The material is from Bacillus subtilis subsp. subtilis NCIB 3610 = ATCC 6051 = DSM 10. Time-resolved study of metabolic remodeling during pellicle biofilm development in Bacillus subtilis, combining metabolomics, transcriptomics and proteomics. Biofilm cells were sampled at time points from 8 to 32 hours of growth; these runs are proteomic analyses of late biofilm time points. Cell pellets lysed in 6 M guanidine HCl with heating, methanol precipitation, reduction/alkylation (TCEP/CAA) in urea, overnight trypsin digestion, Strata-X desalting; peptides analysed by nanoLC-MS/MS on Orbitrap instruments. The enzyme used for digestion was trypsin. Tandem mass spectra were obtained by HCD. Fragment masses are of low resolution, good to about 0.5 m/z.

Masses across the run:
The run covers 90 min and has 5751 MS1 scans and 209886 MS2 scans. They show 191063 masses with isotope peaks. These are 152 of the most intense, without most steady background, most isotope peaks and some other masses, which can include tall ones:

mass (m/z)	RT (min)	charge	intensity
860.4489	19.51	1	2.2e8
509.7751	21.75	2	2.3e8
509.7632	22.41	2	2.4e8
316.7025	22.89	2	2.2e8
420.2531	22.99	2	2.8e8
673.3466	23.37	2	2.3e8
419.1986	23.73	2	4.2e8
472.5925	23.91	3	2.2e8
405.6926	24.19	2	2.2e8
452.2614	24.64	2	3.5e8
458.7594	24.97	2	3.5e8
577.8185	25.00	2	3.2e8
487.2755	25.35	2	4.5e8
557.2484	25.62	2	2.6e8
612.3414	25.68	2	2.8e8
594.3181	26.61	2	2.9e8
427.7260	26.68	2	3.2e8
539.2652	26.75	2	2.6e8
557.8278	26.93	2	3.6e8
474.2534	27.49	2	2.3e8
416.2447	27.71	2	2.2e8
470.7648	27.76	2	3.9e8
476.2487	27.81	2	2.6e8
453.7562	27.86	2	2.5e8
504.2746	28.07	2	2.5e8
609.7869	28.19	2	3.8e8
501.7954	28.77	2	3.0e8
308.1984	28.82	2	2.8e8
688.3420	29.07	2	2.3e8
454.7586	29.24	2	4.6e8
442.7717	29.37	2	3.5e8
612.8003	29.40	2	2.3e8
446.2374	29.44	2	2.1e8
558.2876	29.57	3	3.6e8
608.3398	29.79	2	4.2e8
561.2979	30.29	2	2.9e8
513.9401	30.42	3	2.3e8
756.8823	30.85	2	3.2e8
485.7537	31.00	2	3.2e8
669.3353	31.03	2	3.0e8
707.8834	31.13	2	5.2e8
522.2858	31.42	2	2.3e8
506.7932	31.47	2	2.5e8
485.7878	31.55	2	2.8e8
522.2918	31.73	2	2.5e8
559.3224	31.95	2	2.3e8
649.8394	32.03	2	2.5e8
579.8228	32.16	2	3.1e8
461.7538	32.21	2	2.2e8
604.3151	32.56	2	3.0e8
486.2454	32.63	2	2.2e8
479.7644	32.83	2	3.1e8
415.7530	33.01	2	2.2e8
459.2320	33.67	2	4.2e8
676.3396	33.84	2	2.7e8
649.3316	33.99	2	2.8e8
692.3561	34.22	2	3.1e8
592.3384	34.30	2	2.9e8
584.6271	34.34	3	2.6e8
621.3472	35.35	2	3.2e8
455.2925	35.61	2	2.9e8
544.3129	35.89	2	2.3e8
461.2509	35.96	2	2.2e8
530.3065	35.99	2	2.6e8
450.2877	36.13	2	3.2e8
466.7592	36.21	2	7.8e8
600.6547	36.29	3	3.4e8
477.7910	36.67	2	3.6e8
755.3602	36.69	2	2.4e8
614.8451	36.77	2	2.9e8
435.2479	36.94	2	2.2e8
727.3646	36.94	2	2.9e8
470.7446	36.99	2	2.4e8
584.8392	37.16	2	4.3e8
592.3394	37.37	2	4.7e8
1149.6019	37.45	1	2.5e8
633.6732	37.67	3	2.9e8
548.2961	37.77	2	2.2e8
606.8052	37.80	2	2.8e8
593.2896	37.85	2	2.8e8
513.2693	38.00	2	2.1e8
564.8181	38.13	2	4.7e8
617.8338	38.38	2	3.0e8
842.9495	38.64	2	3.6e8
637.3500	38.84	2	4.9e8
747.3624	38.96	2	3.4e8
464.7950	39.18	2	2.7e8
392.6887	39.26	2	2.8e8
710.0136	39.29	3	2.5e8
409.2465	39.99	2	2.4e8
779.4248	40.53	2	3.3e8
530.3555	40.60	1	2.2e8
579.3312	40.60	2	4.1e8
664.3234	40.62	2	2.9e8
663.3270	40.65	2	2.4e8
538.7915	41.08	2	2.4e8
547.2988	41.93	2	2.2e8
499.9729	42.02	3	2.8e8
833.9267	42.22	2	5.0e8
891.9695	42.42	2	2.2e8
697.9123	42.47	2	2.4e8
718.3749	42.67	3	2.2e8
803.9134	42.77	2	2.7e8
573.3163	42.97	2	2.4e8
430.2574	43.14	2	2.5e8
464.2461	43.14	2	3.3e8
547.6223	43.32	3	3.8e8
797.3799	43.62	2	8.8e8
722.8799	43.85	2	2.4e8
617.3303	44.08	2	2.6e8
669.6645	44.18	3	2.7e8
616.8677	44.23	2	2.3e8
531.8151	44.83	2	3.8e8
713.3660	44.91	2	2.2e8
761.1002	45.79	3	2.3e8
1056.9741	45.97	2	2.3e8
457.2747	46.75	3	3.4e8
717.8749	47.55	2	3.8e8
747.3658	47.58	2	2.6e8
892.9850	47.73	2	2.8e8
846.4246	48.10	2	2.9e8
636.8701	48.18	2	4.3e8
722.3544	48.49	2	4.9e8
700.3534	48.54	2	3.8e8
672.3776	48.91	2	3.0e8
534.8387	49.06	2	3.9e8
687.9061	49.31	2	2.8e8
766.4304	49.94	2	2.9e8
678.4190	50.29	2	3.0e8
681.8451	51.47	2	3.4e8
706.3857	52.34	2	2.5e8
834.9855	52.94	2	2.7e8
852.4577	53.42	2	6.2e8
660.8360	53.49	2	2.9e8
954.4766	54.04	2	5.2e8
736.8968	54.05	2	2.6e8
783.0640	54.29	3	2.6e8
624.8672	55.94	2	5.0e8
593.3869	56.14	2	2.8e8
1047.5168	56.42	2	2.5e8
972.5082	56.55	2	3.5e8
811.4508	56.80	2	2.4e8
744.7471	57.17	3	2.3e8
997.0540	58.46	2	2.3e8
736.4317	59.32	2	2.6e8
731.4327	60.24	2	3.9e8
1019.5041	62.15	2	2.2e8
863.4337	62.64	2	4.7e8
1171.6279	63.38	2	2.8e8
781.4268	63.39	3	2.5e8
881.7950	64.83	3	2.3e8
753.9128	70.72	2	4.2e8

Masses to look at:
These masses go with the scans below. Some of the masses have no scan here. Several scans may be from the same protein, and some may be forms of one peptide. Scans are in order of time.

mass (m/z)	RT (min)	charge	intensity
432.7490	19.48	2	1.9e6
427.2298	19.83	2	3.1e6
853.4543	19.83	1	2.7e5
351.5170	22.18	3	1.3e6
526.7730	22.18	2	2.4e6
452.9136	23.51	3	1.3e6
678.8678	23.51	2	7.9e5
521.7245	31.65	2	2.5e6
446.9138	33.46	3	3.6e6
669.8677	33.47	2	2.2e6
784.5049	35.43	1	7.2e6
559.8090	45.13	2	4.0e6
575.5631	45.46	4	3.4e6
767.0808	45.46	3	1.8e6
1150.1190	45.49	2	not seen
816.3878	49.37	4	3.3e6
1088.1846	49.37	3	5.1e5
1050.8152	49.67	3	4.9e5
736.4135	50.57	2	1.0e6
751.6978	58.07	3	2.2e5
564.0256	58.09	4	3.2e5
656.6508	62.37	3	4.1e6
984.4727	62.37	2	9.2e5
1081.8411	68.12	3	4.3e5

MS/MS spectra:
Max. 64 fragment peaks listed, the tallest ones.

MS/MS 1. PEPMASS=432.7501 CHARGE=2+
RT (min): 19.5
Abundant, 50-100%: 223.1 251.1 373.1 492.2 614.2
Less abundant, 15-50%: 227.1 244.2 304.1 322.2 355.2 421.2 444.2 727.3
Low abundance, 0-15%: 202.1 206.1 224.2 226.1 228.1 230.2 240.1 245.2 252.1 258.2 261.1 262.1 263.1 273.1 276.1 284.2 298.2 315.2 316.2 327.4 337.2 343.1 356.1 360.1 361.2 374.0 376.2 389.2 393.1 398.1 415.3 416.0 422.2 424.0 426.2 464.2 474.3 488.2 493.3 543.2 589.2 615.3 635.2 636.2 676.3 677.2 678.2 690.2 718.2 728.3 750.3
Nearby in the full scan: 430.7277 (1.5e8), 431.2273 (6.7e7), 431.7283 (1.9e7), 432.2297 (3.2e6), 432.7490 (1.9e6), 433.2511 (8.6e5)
ID: HLAVAPEK
Probability correct: 0.99
Interpreted peaks:
ion	m/z
y2	276.1
y3	373.1
y4	444.2
y5	543.2
y6	614.2
y7	727.3
b2	251.1
b3	322.2
b4	421.2
b5	492.2
b6	589.2
b7	718.2
y4-H2O	426.2
b3-H2O	304.1
b5-H2O	474.3
a2	223.1
a5	464.2
y3-H2O or y7-H2O++	355.2
precursor-H2O++	424.0
y3 isotope	374.0
b4 isotope	422.2
b5 isotope	493.3
y6 isotope	615.3
y7 isotope	728.3

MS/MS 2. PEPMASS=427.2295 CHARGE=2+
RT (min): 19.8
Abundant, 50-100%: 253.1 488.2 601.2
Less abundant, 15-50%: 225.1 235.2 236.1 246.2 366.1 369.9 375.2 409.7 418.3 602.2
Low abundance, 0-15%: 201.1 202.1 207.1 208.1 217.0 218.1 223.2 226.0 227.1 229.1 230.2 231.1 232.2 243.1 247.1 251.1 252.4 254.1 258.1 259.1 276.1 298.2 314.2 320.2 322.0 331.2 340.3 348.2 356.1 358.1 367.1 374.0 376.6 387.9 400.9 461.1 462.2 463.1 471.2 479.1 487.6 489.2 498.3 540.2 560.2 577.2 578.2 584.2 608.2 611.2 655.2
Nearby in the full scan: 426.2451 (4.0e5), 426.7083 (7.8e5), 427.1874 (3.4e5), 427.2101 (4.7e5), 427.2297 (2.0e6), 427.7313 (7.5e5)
ID: DHLIEAR
Probability correct: 0.99
Interpreted peaks:
ion	m/z
y2	246.2
y3	375.2
y4	488.2
y5	601.2
y6++	369.9
b2	253.1
b3	366.1
b4	479.1
y2-NH3	229.1
y3-NH3	358.1
b2-H2O	235.2
b3-H2O	348.2
b4-H2O	461.1
a2	225.1
precursor-H2O++	418.3
b3 isotope	367.1
y4 isotope	489.2
y5 isotope	602.2

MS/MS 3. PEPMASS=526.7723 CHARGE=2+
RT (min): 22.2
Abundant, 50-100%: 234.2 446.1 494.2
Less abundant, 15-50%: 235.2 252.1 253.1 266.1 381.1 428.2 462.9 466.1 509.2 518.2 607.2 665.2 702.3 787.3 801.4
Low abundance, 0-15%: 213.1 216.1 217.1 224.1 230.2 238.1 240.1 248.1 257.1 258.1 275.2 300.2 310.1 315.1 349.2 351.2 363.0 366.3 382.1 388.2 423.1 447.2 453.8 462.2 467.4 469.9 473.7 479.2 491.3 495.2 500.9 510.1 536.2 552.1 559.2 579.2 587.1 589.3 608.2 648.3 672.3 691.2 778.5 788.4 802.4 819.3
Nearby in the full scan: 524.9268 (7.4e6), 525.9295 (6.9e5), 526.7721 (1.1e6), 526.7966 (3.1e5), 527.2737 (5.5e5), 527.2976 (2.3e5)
ID: AGHDIIPDSK
Probability correct: 0.99
Interpreted peaks:
ion	m/z
y2	234.2
y3	349.2
y4	446.1
y5	559.2
y6	672.3
y7	787.3
y8++	462.9
y9++	491.3
b3	266.1
b4	381.1
b5	494.2
b6	607.2
b8	819.3
y2-H2O	216.1
b3-H2O	248.1
b4-H2O	363.0
b6-H2O	589.3
b8-H2O	801.4
a3	238.1
a5	466.1
b4 isotope	382.1
y4 isotope	447.2
b5 isotope	495.2
b6 isotope	608.2
y7 isotope	788.4
b8-H2O isotope	802.4

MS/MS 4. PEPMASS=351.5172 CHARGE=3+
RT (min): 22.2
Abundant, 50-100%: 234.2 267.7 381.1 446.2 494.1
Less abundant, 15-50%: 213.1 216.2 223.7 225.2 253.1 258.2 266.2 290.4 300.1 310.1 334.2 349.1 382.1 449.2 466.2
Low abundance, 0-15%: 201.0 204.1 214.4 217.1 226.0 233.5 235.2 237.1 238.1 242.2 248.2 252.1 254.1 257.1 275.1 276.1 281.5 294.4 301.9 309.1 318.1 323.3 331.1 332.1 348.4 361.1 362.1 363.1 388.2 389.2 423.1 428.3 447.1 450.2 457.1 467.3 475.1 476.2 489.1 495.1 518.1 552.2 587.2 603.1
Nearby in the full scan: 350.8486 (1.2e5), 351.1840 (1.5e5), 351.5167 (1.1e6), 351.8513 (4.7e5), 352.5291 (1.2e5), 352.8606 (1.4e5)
Same neutral mass as scan 3, at another charge and at about the same time. The peaks in common include scan 3's b3, b4, b5, y2, y3 and y4.
ID: AGHDIIPDSK
Probability correct: 0.99
Interpreted peaks:
ion	m/z
y2	234.2
y3	349.1
y4	446.2
y4++	223.7
b3	266.2
b4	381.1
b5	494.1
y3-H2O	331.1
b4-H2O	363.1
b5-H2O	476.2
a3	238.1
b4 isotope	382.1
y4 isotope	447.1
b5 isotope	495.1

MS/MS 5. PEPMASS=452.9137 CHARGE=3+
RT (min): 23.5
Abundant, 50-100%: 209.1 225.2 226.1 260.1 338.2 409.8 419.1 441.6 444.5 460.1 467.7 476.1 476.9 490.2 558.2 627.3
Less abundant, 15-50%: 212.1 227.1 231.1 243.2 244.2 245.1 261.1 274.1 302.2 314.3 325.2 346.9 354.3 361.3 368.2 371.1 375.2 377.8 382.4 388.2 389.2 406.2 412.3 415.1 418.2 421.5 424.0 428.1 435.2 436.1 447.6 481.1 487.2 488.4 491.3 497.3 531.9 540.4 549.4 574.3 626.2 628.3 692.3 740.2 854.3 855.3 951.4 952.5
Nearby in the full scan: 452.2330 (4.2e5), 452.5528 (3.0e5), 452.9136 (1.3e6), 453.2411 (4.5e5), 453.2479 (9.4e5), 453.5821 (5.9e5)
ID: NKYPNLHTEIK
Probability correct: 0.99
Interpreted peaks:
ion	m/z
y2	260.1
y3	389.2
y4	490.2
y5	627.3
y5++	314.3
y6++	371.1
y7	854.3
y7++	428.1
y8	951.4
y9++	558.2
y10+++	415.1
b2	243.2
b3	406.2
b9++	549.4
b3-H2O	388.2
b9-H2O++	540.4
y4 isotope	491.3
y5 isotope	628.3
y8 isotope	952.5

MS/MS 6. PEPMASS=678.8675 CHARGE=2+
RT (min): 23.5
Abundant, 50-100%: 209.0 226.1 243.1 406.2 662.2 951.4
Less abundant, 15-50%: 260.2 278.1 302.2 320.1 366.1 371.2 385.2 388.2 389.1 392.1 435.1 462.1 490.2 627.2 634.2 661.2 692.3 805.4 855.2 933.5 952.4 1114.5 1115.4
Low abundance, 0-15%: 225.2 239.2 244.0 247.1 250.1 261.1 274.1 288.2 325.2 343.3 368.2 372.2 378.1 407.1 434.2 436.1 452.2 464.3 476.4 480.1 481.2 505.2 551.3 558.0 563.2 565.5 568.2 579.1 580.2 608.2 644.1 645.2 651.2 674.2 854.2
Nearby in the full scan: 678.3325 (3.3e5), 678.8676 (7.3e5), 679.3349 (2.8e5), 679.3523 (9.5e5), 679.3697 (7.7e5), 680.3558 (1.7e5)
The same neutral mass as scan 5, at another charge and at about the same time. Recurring here: that scan's b2, b3, y2, y4, y5, y8 and y9++.
ID: NKYPNLHTEIK
Probability correct: 0.99
Interpreted peaks:
ion	m/z
y2	260.2
y4	490.2
y5	627.2
y8	951.4
y9	1114.5
y9++	558.0
b2	243.1
b3	406.2
b2-NH3	226.1
b3-H2O	388.2
a3	378.1
y6++ or y3-H2O	371.2
b3-NH3 or y3	389.1
b3 isotope	407.1
y8 isotope	952.4
y9 isotope	1115.4

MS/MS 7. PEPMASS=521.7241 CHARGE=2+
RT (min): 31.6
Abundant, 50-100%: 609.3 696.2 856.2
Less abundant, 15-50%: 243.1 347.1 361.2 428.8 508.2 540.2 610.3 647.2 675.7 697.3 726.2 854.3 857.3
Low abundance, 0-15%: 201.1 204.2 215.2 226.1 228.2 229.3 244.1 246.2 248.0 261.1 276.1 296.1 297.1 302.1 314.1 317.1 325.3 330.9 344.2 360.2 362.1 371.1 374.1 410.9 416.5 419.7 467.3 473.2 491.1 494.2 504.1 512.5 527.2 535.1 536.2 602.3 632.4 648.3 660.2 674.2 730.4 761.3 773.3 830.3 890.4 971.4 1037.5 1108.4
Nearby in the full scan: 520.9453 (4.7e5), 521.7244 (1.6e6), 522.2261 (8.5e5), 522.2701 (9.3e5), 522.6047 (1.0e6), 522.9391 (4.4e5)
ID: ADC[+57.0215]STFWR
Probability correct: 0.99
Interpreted peaks:
ion	m/z
y2	361.2
y3	508.2
y4	609.3
y5	696.2
y6	856.2
y6++	428.8
y7	971.4
b3	347.1
b5	535.1
y2-NH3	344.2
y4-H2O++	296.1
y2 isotope	362.1
y4 isotope	610.3
y5 isotope	697.3
y6 isotope	857.3

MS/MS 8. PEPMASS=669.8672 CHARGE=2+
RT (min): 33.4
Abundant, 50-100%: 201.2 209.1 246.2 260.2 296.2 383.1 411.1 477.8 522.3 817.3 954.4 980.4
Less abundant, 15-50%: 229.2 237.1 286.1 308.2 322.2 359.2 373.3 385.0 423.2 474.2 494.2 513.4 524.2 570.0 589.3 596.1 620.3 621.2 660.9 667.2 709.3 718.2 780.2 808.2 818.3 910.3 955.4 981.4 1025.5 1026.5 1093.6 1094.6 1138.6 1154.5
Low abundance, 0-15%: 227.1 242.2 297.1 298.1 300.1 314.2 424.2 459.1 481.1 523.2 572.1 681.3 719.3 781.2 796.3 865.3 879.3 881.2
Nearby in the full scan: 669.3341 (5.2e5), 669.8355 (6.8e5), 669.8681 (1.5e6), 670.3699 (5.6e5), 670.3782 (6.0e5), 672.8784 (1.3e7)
ID: VTIAHVEDDIVK
Probability correct: 0.99
Interpreted peaks:
ion	m/z
y2	246.2
y3	359.2
y4	474.2
y5	589.3
y6	718.2
y7	817.3
y8	954.4
y8++	477.8
y9	1025.5
y9++	513.4
y10	1138.6
y10++	570.0
y11++	620.3
b2	201.2
b3	314.2
b4	385.0
b5	522.3
b6	621.2
b8	865.3
b9	980.4
b10	1093.6
y2-NH3	229.2
b3-H2O	296.2
a3	286.1
a5	494.2
precursor-H2O++	660.9
b5 isotope	523.2
y6 isotope	719.3
y7 isotope	818.3
y8 isotope	955.4
b9 isotope	981.4
y9 isotope	1026.5
b10 isotope	1094.6

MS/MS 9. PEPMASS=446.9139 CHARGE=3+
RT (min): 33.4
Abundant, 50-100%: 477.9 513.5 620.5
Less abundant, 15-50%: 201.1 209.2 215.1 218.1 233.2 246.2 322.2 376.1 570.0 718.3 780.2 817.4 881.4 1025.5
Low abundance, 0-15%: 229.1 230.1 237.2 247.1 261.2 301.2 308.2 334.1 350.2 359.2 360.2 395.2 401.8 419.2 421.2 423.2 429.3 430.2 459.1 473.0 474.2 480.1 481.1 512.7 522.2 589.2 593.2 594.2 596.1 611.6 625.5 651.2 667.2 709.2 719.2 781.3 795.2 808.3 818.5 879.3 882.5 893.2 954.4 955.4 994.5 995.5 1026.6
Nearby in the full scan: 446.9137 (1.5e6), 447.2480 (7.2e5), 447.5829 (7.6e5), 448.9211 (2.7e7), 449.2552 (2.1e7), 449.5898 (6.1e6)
The same neutral mass as scan 8, at another charge and at about the same time. Recurring here: that scan's y6, y7, y8, y8++, y9, y9++, y10++ and y11++.
ID: VTIAHVEDDIVK
Probability correct: 0.99
Interpreted peaks:
ion	m/z
y2	246.2
y3	359.2
y4	474.2
y5	589.2
y6	718.3
y7	817.4
y8	954.4
y8++	477.9
y9	1025.5
y9++	513.5
y10++	570.0
y11++	620.5
b2	201.1
b5	522.2
b7++	376.1
y2-NH3	229.1
y6 isotope	719.2
y7 isotope	818.5
y8 isotope	955.4
y9 isotope	1026.6

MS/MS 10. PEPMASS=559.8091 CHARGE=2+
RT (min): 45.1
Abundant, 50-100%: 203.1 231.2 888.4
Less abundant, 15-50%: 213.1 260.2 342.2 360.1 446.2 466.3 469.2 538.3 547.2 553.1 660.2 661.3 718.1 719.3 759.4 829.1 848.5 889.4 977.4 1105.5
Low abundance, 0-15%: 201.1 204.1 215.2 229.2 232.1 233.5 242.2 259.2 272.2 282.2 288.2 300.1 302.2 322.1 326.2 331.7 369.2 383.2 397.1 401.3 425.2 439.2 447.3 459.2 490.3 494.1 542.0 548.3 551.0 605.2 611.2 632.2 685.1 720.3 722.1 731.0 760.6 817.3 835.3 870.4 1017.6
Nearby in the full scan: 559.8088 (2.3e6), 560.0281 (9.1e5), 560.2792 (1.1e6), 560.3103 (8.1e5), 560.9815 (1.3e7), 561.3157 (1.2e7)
ID: TEEVLTWIK
Probability correct: 0.99
Interpreted peaks:
ion	m/z
y2	260.2
y3	446.2
y4	547.2
y5	660.2
y6	759.4
y7	888.4
y8	1017.6
b2	231.2
b3	360.1
b4	459.2
y2-H2O	242.2
y7-H2O	870.4
a2	203.1
precursor-H2O++	551.0
y3 isotope	447.3
y4 isotope	548.3
y5 isotope	661.3
y6 isotope	760.6
y7 isotope	889.4

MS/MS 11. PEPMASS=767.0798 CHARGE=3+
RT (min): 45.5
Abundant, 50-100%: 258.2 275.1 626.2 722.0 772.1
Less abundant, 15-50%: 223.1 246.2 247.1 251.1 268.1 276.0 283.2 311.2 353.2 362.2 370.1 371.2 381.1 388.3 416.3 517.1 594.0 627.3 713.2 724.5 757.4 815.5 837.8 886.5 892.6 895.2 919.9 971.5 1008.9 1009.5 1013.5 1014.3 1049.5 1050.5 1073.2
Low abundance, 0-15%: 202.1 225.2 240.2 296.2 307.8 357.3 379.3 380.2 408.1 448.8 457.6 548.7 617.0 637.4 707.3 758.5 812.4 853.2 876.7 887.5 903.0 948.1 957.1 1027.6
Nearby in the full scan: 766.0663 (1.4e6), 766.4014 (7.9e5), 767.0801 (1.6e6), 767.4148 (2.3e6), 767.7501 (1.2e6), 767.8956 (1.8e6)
ID: HHIEPVVTISHYEMPLGLVK
Probability correct: 0.99
Interpreted peaks:
ion	m/z
y2	246.2
y4	416.3
y6	626.2
y7	757.4
y7++	379.3
y8	886.5
y9	1049.5
y10++	594.0
y11++	637.4
y18++	1013.5
b2	275.1
b3	388.3
b4	517.1
b5++	307.8
b6	713.2
b6++	357.3
b7	812.4
b12++	707.3
b13++	772.1
b14++	837.8
b17++	971.5
b18++	1027.6
b3-H2O	370.1
y6 isotope	627.3
y8 isotope	887.5

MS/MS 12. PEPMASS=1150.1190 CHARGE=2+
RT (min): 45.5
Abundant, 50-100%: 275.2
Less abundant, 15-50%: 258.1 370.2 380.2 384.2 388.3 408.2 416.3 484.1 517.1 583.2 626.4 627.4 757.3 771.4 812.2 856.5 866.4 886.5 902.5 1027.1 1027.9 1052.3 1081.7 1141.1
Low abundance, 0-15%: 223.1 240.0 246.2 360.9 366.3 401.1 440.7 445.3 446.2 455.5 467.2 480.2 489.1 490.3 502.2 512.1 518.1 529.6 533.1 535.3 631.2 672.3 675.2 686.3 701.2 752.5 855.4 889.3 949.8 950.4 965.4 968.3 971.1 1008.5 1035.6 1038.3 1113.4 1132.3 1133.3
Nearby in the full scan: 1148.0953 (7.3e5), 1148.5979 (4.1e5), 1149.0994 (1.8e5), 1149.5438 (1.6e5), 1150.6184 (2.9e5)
Same neutral mass as scan 11, at another charge and at about the same time. The peaks in common include scan 11's b2, b3, b4, y2, y4, y6, y7 and y8.
ID: HHIEPVVTISHYEMPLGLVK
Probability correct: 0.99
Interpreted peaks:
ion	m/z
y2	246.2
y4	416.3
y6	626.4
y7	757.3
y8	886.5
y19++	1081.7
b2	275.2
b3	388.3
b4	517.1
b3-H2O	370.2
b9-H2O	1008.5
a4	489.1
precursor-H2O++	1141.1
b4 isotope	518.1
y6 isotope	627.4

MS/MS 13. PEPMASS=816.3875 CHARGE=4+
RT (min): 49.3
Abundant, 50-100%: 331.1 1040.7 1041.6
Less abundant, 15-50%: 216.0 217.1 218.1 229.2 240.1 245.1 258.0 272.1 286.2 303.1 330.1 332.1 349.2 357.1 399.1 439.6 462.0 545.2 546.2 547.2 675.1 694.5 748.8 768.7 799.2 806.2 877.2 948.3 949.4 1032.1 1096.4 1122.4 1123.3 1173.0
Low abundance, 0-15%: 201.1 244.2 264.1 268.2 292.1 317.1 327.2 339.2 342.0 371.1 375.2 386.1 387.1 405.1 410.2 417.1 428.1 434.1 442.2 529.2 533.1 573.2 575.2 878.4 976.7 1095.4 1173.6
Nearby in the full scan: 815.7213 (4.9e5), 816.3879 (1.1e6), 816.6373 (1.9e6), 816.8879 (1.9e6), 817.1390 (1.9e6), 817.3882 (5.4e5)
ID: IGC[+57.0215]MIAATTTYPMTSKPEDVFAAMENERK
Probability correct: 0.99
Interpreted peaks:
ion	m/z
y2	303.1
y5	675.1
y6	806.2
y7	877.2
y8	948.3
y9	1095.4
y13++	768.7
y18++	1040.7
y19++	1122.4
b3	331.1
b4	462.0
b5	575.2
y4-NH3	529.2
y7 isotope	878.4
y8 isotope	949.4

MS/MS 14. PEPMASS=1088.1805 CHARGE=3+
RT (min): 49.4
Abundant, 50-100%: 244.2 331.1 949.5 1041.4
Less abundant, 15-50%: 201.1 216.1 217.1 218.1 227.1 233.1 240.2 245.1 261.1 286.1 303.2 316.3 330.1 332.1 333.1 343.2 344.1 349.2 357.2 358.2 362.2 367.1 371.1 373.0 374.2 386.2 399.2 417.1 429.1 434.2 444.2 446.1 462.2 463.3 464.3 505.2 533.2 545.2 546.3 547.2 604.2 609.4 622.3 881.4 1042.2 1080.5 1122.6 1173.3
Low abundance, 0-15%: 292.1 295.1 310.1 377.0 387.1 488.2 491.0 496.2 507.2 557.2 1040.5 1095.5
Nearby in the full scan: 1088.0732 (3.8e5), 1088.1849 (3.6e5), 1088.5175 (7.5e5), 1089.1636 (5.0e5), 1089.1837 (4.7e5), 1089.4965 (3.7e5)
Same neutral mass as scan 13, at another charge and at about the same time. Recurring here: that scan's b3, b4, y2, y9 and y18++.
ID: IGC[+57.0215]MIAATTTYPMTSKPEDVFAAMENERK
Probability correct: 0.90
Interpreted peaks:
ion	m/z
y2	303.2
y9	1095.5
y18++	1040.5
b3	331.1
b4	462.2
b4-H2O	444.2
b5-H2O	557.2

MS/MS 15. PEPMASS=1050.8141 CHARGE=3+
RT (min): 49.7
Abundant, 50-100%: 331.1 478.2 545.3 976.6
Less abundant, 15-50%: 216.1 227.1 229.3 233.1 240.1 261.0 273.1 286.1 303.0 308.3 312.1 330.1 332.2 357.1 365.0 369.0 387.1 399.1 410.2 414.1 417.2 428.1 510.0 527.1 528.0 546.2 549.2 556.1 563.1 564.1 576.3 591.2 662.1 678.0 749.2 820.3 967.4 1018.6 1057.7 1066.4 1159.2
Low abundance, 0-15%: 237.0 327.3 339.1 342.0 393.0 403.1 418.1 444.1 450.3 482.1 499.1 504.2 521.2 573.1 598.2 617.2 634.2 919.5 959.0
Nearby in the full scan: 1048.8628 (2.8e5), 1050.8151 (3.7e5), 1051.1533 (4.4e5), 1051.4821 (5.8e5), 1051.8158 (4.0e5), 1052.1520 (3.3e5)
ID: IGC[+57.0215]M[+15.9949]IAATTTYPMTSKPEDVFAAMENER
Probability correct: 0.90
Interpreted peaks:
ion	m/z
y3	418.1
y6	749.2
y7	820.3
y8	967.4
y9	1066.4
y17++	976.6
y20++	1159.2
b3	331.1
b4	478.2
b5	591.2
b6	662.1
y2-H2O	286.1
a3	303.0
a6	634.2

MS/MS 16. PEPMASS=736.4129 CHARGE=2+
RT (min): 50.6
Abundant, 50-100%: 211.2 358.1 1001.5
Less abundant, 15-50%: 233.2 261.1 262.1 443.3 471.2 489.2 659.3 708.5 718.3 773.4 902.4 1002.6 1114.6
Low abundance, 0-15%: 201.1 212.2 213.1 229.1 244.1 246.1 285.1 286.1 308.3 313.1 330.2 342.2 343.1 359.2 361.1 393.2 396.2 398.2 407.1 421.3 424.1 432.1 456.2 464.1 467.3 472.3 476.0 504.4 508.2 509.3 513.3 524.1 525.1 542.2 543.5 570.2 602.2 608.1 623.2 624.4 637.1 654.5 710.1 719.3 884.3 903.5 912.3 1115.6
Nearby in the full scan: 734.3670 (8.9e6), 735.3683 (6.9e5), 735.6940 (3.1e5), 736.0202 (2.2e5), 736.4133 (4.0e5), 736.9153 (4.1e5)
ID: PLFIVENGLGAVDK
Probability correct: 0.99
Interpreted peaks:
ion	m/z
y2	262.1
y3	361.1
y4	432.1
y5	489.2
y6	602.2
y7	659.3
y8	773.4
y9	902.4
y10	1001.5
y11	1114.6
b2	211.2
b3	358.1
b4	471.2
b5	570.2
y2-H2O	244.1
y3-H2O	343.1
y9-H2O	884.3
a3	330.2
a4	443.3
b3 isotope	359.2
b4 isotope	472.3
y9 isotope	903.5
y10 isotope	1002.6
y11 isotope	1115.6

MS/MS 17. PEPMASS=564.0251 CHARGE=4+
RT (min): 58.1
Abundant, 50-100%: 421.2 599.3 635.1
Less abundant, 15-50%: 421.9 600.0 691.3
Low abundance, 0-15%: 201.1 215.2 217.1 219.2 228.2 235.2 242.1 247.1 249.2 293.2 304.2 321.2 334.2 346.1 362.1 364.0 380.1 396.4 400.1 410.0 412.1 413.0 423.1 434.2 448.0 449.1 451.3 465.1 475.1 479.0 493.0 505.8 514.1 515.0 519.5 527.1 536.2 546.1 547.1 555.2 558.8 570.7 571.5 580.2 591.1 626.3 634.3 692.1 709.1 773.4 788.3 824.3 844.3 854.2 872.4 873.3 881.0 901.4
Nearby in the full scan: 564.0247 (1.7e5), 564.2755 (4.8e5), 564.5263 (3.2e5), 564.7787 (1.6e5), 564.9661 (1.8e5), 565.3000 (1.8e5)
ID: MDVFSEYLAGIADPFHRER
Probability correct: 0.99
Interpreted peaks:
ion	m/z
y2	304.2
y6++	421.2
y8++	514.1
y10++	599.3
y11++	635.1
y15++	881.0
b2	247.1
b3	346.1
b4	493.0
b5	580.2
b6	709.1
b7	872.4
y12++ or b6-H2O	691.3
b7 isotope	873.3

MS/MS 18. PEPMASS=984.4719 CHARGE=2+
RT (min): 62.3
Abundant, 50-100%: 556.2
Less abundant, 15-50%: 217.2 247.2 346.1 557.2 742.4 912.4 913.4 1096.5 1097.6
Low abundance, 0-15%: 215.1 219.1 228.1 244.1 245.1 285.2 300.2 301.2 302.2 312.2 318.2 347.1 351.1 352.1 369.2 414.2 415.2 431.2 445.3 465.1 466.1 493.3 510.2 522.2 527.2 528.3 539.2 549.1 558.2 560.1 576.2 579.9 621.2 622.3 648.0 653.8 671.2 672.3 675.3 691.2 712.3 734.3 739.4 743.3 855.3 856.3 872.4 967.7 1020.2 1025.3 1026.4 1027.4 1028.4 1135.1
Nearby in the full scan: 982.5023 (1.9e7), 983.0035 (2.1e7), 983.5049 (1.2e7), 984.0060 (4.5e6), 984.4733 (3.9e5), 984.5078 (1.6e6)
Compared with scan 17, the neutral mass is about 285.14 Da lighter. Shared peaks include that scan's b3, b4 and b7.
ID: MDVFSEYLAGIADPFHR
Probability correct: 0.99
Interpreted peaks:
ion	m/z
y2	312.2
y4	556.2
y5	671.2
y6	742.4
y7	855.3
y8	912.4
y10	1096.5
b3	346.1
b4	493.3
b7	872.4
y4-NH3	539.2
b6-H2O	691.2
a2	219.1
a3	318.2
a4	465.1
y4 isotope	557.2
y6 isotope	743.3

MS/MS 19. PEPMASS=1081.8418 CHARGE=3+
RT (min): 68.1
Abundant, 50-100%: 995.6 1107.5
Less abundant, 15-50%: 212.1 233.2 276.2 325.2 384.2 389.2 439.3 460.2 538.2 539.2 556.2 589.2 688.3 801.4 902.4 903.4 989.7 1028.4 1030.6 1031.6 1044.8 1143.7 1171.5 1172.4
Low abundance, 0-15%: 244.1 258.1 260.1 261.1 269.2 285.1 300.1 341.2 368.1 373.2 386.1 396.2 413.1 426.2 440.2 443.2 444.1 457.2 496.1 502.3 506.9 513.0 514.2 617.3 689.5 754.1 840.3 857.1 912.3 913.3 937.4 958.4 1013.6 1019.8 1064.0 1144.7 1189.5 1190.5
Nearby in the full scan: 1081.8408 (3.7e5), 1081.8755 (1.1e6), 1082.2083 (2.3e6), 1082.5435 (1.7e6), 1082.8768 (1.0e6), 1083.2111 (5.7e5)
ID: IFPNGDEEEPNEEGLRFYDDLFDELLK
Probability correct: 0.90
Interpreted peaks:
ion	m/z
y2	260.1
y3	373.2
y4	502.3
y5	617.3
y7++	439.3
y9	1107.5
y15++	937.4
y19++	1171.5
y25+++	995.6
b8	902.4
b3-NH3	341.2
a2	233.2
b8 isotope	903.4

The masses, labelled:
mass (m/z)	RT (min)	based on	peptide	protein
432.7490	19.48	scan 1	HLAVAPEK	fra
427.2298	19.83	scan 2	DHLIEAR	bglH
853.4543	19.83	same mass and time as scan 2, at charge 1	DHLIEAR	bglH
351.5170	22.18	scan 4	AGHDIIPDSK	bglH
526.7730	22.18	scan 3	AGHDIIPDSK	bglH
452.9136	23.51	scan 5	NKYPNLHTEIK	fra
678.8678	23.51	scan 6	NKYPNLHTEIK	fra
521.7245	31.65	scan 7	ADC[+57.0215]STFWR	fra
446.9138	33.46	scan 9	VTIAHVEDDIVK	fra
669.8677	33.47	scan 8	VTIAHVEDDIVK	fra
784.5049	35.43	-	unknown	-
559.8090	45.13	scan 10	TEEVLTWIK	fra
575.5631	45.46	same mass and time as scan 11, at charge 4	HHIEPVVTISHYEMPLGLVK	bglH
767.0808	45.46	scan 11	HHIEPVVTISHYEMPLGLVK	bglH
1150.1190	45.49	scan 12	HHIEPVVTISHYEMPLGLVK	bglH
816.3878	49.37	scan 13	IGC[+57.0215]MIAATTTYPMTSKPEDVFAAMENERK	bglH
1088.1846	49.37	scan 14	IGC[+57.0215]MIAATTTYPMTSKPEDVFAAMENERK	bglH
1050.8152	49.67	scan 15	IGC[+57.0215]M[+15.9949]IAATTTYPMTSKPEDVFAAMENER	bglH
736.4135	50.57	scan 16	PLFIVENGLGAVDK	bglH
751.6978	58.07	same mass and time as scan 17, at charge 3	MDVFSEYLAGIADPFHRER	fra
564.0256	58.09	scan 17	MDVFSEYLAGIADPFHRER	fra
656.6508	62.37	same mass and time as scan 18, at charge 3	MDVFSEYLAGIADPFHR	fra
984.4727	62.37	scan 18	MDVFSEYLAGIADPFHR	fra
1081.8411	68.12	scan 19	IFPNGDEEEPNEEGLRFYDDLFDELLK	bglH

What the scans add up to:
- Scans 1, 5, 6, 7, 8, 9, 10, 17 and 18: 7 peptides of Intracellular iron chaperone frataxin (fra, Q797E6). These scans cover residues 1-39, 61-80 and 115-122 of its 123 residues.
- Scans 2, 3, 4, 11, 12, 13, 14, 15, 16 and 19: 7 peptides of Aryl-phospho-beta-D-glucosidase BglH (bglH, P40740). These scans cover residues 92-138, 218-256, 363-376 and 394-400 of its 469 residues.